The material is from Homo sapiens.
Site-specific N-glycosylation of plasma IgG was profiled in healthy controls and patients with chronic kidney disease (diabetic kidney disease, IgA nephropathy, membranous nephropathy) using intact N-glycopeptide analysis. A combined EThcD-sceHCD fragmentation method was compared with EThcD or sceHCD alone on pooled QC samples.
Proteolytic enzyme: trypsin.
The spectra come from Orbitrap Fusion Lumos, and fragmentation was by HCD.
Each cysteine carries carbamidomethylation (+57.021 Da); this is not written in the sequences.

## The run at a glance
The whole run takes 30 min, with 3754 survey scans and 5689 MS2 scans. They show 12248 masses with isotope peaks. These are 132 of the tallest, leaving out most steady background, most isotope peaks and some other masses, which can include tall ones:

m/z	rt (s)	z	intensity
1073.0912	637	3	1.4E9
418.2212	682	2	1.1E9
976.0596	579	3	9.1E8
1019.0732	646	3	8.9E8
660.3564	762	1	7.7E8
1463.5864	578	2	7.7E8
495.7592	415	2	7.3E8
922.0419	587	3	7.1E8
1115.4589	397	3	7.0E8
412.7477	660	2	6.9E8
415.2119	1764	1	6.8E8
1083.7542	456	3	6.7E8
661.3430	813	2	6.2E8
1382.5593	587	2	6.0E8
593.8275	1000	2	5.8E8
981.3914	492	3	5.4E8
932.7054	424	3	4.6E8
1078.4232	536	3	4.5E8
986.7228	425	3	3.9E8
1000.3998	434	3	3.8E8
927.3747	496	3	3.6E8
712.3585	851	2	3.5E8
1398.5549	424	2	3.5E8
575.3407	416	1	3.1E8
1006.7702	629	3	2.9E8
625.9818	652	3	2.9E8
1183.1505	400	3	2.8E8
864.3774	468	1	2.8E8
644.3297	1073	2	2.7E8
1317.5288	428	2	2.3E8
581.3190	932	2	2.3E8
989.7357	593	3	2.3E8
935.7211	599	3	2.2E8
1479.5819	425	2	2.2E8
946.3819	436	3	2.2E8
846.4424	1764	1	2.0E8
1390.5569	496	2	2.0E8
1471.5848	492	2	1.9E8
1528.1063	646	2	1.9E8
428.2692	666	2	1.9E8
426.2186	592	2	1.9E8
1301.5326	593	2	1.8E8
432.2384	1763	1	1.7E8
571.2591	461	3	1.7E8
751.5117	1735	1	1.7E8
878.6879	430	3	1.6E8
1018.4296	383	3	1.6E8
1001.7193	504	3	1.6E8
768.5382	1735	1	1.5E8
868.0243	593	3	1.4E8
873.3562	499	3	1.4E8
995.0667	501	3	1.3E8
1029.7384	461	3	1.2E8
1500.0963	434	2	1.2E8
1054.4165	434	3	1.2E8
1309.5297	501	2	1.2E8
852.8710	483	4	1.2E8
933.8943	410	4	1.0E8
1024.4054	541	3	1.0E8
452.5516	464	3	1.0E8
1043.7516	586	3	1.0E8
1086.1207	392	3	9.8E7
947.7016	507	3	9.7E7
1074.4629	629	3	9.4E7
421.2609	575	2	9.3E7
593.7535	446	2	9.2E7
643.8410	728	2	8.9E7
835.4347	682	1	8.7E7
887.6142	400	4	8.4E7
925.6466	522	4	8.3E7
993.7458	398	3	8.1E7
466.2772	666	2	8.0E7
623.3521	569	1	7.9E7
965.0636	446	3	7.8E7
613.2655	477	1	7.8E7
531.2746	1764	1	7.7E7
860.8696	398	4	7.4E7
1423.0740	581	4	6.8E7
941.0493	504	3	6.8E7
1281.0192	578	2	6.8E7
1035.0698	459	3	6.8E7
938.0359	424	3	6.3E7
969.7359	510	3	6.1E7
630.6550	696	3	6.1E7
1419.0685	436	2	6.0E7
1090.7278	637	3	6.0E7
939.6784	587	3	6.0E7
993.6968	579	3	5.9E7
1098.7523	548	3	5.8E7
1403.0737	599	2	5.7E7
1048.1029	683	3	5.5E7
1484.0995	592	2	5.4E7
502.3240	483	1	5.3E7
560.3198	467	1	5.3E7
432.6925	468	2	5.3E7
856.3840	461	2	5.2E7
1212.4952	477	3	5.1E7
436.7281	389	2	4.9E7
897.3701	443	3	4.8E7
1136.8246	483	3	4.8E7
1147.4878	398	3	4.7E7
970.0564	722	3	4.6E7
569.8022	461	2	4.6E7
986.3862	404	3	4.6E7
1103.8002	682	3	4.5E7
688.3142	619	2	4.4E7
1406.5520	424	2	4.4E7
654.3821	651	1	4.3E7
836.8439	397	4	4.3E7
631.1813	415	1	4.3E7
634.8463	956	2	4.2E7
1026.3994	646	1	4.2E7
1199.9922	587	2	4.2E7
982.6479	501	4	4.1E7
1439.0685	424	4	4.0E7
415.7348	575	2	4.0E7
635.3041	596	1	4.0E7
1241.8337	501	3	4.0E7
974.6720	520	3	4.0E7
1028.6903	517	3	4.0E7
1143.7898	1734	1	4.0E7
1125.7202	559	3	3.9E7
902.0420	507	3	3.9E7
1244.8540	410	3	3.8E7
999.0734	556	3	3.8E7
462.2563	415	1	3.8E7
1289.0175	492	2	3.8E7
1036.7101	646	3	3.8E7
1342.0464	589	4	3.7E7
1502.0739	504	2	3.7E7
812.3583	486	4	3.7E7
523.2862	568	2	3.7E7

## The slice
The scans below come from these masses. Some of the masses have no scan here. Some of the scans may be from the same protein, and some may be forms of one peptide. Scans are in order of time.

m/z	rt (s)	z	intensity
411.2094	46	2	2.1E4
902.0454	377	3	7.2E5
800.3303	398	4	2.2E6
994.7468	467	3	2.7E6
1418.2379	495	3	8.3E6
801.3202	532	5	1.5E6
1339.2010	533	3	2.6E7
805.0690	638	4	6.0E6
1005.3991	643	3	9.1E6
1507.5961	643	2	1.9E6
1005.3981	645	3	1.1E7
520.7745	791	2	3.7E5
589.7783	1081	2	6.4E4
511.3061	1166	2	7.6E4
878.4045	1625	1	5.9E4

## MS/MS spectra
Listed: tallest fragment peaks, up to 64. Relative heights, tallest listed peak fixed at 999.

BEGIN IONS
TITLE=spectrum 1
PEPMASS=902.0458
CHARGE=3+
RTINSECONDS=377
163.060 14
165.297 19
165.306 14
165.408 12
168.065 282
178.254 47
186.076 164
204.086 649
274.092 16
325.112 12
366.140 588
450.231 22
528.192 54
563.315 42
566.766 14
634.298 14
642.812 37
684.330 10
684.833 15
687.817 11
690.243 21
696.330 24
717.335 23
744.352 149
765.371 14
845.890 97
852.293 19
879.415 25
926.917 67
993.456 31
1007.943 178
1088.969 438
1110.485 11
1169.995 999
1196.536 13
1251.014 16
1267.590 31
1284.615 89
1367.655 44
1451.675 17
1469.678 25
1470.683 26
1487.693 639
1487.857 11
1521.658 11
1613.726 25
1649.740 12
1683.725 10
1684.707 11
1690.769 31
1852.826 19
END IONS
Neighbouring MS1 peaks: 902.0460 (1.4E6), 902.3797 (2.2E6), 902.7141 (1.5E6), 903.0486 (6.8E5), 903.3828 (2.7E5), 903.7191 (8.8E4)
Peak identities: 450.231 y4; 563.315 y5; 765.371 y7; 879.415 y8; 993.456 y9; 168.065 oxonium HexNAc-2H2O; 186.076 oxonium HexNAc-H2O; 204.086 oxonium HexNAc; 366.140 oxonium HexHexNAc; 528.192 oxonium Hex2HexNAc; 642.812 Y0^2; 744.352 Y1^2; 845.890 Y2^2; 926.917 Y3^2; 1007.943 Y4^2; 1088.969 Y5^2; 1284.615 Y0; 1487.693 Y1; 1690.769 Y2; 1852.826 Y3
Rank 1: YKN(HexNAc3Hex5)NSDISSTR
Confidence in the match: very likely, 90%
Not ruled out: none
From: Immunoglobulin heavy constant mu (IGHM, P01871)

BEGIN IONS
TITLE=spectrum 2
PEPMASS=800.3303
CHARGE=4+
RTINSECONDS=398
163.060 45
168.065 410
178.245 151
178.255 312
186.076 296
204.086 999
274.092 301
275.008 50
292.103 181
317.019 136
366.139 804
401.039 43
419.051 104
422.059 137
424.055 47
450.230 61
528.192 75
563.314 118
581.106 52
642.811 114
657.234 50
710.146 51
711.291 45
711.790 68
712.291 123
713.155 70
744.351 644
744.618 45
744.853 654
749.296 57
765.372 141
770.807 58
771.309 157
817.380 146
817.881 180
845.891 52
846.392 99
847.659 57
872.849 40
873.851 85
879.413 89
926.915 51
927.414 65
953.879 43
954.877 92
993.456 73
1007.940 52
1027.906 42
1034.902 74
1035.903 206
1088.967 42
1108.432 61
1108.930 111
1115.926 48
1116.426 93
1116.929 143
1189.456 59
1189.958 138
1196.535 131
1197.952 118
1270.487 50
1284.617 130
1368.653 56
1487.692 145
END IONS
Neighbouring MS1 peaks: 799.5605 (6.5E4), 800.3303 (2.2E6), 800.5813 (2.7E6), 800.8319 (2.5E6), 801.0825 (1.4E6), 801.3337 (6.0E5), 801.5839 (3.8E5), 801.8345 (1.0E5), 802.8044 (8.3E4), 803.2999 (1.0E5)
Peak identities: 450.230 y4; 563.314 y5; 765.372 y7; 879.413 y8; 993.456 y9; 817.380 b7-18; 168.065 oxonium HexNAc-2H2O; 186.076 oxonium HexNAc-H2O; 204.086 oxonium HexNAc; 274.092 oxonium NeuAc-H2O; 292.103 oxonium NeuAc; 366.139 oxonium HexHexNAc; 528.192 oxonium Hex2HexNAc; 642.811 Y0^2; 657.234 oxonium HexHexNAcNeuAc; 744.351 Y1^2; 845.891 Y2^2; 926.915 Y3^2; 1007.940 Y4^2; 1088.967 Y5^2; 1284.617 Y0; 1487.692 Y1; 744.853 Y1^2 iso1; 846.392 Y2^2 iso1; 927.414 Y3^2 iso1
Rank 1: YKNNSDISSTR, glycosylated (about 1914 Da of glycan, composition uncertain)
Confidence in the match: very likely, 90%
Not ruled out: none
From: Immunoglobulin heavy constant mu (IGHM, P01871)

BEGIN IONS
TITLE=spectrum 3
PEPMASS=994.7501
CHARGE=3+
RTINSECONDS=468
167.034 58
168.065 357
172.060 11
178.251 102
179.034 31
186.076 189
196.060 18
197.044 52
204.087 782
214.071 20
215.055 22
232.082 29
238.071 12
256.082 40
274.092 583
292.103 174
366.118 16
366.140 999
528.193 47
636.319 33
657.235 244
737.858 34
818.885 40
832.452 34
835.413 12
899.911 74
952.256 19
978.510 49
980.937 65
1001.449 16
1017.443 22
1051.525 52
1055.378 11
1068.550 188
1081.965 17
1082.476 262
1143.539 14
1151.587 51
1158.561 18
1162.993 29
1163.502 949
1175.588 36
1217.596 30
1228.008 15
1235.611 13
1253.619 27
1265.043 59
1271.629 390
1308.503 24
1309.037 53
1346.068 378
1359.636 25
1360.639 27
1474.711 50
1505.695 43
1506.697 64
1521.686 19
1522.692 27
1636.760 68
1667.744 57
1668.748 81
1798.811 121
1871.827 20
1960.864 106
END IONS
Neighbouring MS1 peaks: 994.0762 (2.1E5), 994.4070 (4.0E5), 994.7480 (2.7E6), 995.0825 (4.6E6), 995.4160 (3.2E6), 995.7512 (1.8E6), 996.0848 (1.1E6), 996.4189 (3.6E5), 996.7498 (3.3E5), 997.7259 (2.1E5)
Peak identities: nothing assigned
Rank 1: unassigned

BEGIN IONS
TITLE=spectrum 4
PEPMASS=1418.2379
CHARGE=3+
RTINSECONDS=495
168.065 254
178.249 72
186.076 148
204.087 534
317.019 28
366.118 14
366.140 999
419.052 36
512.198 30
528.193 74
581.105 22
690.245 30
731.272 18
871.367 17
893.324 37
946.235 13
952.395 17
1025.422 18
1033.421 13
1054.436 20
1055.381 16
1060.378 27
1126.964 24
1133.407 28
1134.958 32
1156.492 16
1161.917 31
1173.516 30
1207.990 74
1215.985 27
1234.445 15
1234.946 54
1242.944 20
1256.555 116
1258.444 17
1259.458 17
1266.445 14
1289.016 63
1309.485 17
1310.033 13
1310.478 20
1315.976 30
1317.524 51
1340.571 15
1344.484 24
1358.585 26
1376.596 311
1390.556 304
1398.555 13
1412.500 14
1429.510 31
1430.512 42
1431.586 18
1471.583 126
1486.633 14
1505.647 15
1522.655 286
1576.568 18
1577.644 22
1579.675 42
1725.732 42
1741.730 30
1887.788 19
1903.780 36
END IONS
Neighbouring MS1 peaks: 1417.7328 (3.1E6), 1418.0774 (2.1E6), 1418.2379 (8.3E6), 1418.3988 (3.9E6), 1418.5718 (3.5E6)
Peak identities: nothing assigned
Rank 1: no peptide assigned

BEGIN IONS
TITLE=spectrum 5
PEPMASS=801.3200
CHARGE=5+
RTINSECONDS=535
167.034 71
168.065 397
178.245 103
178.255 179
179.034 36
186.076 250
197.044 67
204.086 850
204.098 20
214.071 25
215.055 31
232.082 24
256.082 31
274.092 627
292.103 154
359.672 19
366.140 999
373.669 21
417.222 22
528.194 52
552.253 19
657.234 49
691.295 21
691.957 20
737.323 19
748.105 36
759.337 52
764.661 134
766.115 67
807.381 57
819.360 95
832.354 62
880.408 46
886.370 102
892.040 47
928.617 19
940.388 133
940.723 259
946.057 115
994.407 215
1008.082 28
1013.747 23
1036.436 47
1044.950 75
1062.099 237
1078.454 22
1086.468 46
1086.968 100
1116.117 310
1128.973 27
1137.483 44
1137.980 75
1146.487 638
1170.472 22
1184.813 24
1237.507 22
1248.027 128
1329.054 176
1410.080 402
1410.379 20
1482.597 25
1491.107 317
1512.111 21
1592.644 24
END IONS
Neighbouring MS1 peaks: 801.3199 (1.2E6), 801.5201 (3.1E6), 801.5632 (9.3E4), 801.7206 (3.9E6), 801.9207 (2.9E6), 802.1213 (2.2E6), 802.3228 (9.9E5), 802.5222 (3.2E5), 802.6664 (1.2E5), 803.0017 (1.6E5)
Peak identities: nothing assigned
Rank 1: unassigned

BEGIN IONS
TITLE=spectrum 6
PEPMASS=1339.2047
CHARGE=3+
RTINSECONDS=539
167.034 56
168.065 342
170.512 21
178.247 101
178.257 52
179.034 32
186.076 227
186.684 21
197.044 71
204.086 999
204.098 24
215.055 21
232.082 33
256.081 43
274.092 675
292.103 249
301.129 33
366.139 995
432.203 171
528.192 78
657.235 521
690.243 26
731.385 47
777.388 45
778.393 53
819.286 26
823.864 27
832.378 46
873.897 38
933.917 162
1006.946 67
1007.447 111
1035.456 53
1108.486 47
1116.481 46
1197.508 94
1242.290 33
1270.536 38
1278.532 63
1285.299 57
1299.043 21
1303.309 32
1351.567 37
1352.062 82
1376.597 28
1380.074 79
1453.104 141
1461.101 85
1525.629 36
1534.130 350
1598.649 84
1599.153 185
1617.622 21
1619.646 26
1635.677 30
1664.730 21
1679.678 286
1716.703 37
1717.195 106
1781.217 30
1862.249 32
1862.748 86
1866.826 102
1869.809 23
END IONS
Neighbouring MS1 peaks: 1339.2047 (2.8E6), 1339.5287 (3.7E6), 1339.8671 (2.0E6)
Peak identities: 432.203 y3; 731.385 y6; 301.129 b2; 1116.481 b10-17; 168.065 oxonium HexNAc-2H2O; 186.076 oxonium HexNAc-H2O; 204.086 oxonium HexNAc; 274.092 oxonium NeuAc-H2O; 292.103 oxonium NeuAc; 366.139 oxonium HexHexNAc; 528.192 oxonium Hex2HexNAc; 657.235 oxonium HexHexNAcNeuAc; 832.378 Y0^2; 933.917 Y1^2; 1006.946 Y1+Fuc^2; 1035.456 Y2^2; 1108.486 Y2+Fuc^2; 1197.508 Y4^2; 1278.532 Y5^2; 1866.826 Y1; 1007.447 Y1+Fuc^2 iso1
Rank 1: HYTN(HexNAc4Hex5Fuc1NeuAc2)SSQDVTVPCR as its M+1 isotope
Confidence in the match: very likely, 90%
Not ruled out: none
From: Immunoglobulin alpha-2 heavy chain (P0DOX2) (or a close relative)

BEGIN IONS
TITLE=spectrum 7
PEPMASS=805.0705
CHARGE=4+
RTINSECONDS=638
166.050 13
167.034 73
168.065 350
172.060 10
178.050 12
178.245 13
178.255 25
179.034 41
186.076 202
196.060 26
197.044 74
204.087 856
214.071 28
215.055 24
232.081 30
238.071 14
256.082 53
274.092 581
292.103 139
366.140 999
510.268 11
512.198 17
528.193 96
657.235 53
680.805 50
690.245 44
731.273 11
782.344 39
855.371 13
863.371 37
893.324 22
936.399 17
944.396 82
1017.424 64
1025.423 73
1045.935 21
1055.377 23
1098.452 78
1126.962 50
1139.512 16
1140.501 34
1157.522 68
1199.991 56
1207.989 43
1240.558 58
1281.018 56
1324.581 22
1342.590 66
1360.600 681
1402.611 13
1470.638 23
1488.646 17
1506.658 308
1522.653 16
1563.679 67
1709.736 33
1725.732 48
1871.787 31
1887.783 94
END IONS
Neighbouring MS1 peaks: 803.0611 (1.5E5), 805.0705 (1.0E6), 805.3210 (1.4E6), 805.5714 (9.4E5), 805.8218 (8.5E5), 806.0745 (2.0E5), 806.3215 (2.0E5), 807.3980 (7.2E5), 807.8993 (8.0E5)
Peak identities: nothing assigned
Rank 1: none found

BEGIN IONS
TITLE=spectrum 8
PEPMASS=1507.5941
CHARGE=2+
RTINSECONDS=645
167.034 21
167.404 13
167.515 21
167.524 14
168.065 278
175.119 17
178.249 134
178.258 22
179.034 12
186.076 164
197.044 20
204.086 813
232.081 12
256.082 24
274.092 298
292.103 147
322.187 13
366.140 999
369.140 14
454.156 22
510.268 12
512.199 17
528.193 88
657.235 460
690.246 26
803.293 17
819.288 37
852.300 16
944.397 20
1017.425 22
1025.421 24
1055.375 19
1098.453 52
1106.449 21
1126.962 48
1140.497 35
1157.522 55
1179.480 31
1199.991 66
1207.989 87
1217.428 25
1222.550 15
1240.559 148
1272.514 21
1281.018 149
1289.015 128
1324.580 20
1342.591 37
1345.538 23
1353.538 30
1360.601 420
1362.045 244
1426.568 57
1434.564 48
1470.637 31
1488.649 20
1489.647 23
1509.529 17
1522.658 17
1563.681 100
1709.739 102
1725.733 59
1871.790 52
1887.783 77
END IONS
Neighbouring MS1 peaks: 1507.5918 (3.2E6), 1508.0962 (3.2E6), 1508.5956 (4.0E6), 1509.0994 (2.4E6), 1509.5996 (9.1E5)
Peak identities: 175.119 y1; 322.187 y2; 510.268 y4; 369.140 b3-18; 168.065 oxonium HexNAc-2H2O; 186.076 oxonium HexNAc-H2O; 204.086 oxonium HexNAc; 274.092 oxonium NeuAc-H2O; 292.103 oxonium NeuAc; 366.140 oxonium HexHexNAc; 512.199 oxonium HexHexNAcFuc; 528.193 oxonium Hex2HexNAc; 657.235 oxonium HexHexNAcNeuAc; 944.397 Y4^2; 1025.421 Y5^2; 1157.522 Y0; 1360.601 Y1; 1563.681 Y2; 1709.739 Y2+Fuc; 1725.733 Y3; 1887.783 Y4
Rank 1: EEQFN(HexNAc3Hex5Fuc1NeuAc1)STFR
Confidence in the match: very likely, 90%
Not ruled out: none
From: Immunoglobulin heavy constant gamma 2 (IGHG2, P01859)

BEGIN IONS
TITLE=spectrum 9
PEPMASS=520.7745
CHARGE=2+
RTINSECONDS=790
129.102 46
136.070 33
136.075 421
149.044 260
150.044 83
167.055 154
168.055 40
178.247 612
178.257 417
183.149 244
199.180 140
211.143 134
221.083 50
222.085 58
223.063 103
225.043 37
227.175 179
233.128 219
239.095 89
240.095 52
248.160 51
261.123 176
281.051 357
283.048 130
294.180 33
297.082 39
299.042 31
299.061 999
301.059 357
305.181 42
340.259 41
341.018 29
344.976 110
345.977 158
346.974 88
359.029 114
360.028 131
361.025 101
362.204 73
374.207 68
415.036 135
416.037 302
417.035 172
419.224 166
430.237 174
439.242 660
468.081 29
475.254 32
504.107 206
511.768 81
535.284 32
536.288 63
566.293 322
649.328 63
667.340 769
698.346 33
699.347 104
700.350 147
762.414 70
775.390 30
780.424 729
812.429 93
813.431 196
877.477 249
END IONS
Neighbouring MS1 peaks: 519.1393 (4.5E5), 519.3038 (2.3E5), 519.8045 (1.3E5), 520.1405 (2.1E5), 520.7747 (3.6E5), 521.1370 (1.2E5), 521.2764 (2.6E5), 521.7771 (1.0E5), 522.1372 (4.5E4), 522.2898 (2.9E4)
Peak identities: 248.160 y2; 305.181 y3; 362.204 y4; 419.224 y5; 566.293 y6; 667.340 y7; 211.143 b2; 374.207 b3; 475.254 b4; 129.102 y1-18; 649.328 y7-18; 183.149 a2; 511.768 parent-18^2; 136.075 imm(Y)
Rank 1: LPYTFGGGTK
Confidence in the match: near certain, 99%
Not ruled out: none

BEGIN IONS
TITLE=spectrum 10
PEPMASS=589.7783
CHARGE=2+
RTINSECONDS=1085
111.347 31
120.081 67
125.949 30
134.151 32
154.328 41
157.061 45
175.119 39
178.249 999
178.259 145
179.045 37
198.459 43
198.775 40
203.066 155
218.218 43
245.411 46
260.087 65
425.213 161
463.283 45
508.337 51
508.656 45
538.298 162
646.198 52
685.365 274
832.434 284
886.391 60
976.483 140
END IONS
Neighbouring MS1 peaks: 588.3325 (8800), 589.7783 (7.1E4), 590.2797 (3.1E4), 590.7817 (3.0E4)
Peak identities: 175.119 y1; 425.213 y3; 538.298 y4; 685.365 y5; 832.434 y6; 976.483 y8; 203.066 b2; 260.087 b3; 120.081 imm(F)
Rank 1: SDGSFFLYSR
Confidence in the match: near certain, 99%
Not ruled out: none
From: Immunoglobulin heavy constant gamma 4 (IGHG4, P01861)

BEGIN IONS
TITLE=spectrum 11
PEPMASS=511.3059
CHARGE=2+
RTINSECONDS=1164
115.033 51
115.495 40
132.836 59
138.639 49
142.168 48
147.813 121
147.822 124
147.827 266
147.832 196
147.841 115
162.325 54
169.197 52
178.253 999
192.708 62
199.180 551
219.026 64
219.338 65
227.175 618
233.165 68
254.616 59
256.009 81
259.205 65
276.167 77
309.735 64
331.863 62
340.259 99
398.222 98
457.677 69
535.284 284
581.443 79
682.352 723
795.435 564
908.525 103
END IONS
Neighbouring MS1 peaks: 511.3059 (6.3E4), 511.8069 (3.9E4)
Peak identities: 682.352 y6; 795.435 y7; 398.222 y7^2; 908.525 y8; 227.175 b2; 340.259 b3; 199.180 a2
Rank 1: ILLTFSTGR(me)
Confidence in the match: long shot, 35%
Not ruled out: none
From: Matrix metalloproteinase-16 (MMP16, P51512), if the peptide is right

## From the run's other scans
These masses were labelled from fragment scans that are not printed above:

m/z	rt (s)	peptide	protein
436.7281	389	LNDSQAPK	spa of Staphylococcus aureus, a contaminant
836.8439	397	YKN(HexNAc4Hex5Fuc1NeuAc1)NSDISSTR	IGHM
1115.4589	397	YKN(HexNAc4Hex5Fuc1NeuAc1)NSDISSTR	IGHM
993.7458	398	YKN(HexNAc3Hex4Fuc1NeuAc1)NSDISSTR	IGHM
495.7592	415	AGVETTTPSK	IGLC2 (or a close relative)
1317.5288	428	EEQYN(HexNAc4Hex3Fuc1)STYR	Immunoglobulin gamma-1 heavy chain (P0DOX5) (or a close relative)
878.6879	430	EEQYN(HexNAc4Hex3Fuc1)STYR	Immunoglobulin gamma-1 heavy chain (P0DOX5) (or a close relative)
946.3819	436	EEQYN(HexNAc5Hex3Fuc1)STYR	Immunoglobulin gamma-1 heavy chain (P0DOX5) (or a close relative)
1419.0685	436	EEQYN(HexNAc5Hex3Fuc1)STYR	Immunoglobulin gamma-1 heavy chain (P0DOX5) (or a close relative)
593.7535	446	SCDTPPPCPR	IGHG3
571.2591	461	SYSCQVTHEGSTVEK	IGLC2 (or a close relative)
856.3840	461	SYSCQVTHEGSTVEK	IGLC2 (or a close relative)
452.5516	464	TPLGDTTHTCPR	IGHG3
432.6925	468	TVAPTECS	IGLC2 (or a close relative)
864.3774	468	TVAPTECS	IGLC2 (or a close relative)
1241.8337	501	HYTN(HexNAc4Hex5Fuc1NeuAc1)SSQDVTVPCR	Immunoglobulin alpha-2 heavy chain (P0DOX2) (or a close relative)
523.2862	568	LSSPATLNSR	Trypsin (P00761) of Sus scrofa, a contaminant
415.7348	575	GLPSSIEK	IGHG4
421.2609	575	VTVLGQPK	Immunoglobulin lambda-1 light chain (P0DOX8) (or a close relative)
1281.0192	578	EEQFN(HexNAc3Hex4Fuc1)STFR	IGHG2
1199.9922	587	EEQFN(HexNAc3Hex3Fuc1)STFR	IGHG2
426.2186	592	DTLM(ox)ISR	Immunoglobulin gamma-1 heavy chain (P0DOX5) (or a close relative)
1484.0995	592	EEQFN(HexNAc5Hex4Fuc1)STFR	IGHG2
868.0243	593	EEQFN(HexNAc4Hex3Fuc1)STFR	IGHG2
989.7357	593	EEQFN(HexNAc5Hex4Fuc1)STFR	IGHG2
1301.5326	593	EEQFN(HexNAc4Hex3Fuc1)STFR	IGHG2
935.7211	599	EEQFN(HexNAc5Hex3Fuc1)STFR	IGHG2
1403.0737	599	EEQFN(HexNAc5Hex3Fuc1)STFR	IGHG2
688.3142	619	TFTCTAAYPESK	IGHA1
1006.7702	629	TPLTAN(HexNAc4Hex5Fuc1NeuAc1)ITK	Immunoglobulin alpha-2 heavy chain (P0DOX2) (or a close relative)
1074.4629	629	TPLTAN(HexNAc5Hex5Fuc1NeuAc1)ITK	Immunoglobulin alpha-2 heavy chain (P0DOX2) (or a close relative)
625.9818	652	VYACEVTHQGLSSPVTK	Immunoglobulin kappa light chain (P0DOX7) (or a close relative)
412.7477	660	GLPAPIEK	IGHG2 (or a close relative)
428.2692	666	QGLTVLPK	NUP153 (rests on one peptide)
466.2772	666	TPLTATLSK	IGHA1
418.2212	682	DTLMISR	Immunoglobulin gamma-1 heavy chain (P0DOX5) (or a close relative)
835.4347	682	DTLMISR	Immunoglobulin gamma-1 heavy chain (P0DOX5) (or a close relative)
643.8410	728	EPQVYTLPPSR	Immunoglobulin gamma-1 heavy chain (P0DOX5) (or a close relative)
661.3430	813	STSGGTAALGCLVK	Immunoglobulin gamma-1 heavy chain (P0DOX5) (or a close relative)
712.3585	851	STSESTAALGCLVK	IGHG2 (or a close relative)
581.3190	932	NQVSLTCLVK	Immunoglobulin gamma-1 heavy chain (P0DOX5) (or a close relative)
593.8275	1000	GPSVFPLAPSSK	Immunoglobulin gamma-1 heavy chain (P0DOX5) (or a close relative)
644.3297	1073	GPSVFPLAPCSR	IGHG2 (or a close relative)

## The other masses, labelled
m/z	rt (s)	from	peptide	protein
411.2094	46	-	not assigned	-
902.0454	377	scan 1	YKN(HexNAc3Hex5)NSDISSTR	IGHM
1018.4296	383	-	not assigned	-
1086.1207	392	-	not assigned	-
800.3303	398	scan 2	YKNNSDISSTR carrying about 1914 Da of N-glycan of unsettled composition	IGHM
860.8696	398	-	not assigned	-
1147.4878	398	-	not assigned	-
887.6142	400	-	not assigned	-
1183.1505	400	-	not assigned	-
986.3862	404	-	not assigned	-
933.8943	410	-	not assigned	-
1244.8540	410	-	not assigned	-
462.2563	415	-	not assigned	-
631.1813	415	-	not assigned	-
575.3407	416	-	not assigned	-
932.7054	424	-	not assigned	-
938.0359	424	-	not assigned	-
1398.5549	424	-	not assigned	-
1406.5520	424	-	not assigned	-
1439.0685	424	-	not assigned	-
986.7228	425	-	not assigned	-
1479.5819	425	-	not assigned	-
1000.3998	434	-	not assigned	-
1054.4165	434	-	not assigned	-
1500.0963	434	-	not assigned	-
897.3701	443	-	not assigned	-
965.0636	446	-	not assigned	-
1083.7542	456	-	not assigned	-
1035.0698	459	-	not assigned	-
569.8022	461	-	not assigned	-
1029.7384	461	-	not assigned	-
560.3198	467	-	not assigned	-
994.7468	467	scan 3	not assigned	-
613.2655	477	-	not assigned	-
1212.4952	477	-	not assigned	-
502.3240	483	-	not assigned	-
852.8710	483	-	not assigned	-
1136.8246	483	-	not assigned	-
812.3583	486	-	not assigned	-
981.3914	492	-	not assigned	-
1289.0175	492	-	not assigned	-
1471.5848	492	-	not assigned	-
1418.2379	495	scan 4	not assigned	-
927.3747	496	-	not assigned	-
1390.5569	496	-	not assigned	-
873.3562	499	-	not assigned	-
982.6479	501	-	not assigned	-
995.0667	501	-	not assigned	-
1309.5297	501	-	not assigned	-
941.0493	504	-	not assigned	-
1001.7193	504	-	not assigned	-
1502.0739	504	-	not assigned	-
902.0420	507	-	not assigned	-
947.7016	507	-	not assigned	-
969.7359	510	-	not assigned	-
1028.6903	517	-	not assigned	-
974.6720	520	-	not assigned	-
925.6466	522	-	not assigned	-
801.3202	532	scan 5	not assigned	-
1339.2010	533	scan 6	HYTN(HexNAc4Hex5Fuc1NeuAc2)SSQDVTVPCR as its M+1 isotope	Immunoglobulin alpha-2 heavy chain (P0DOX2) (or a close relative)
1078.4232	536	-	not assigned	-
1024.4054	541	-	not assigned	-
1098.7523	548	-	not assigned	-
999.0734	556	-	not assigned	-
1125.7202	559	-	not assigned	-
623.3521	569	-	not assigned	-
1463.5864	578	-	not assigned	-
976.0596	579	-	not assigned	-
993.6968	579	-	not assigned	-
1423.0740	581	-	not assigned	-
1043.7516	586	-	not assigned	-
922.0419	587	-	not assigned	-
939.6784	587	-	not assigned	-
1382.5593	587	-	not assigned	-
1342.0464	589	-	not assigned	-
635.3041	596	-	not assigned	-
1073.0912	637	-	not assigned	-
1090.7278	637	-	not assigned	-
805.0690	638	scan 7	not assigned	-
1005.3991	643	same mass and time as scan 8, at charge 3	EEQFN(HexNAc3Hex5Fuc1NeuAc1)STFR	IGHG2
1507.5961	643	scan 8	EEQFN(HexNAc3Hex5Fuc1NeuAc1)STFR	IGHG2
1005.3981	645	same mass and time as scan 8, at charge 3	EEQFN(HexNAc3Hex5Fuc1NeuAc1)STFR	IGHG2
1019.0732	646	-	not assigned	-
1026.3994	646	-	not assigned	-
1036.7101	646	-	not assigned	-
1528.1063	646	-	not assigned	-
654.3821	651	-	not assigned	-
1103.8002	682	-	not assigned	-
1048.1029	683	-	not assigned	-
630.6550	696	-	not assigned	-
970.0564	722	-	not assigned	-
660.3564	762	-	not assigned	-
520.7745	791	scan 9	LPYTFGGGTK	-
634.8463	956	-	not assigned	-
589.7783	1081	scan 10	SDGSFFLYSR	IGHG4
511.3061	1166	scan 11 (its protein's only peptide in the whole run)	ILLTFSTGR(me) (only a guess)	MMP16, if the peptide is right (rests on one peptide)
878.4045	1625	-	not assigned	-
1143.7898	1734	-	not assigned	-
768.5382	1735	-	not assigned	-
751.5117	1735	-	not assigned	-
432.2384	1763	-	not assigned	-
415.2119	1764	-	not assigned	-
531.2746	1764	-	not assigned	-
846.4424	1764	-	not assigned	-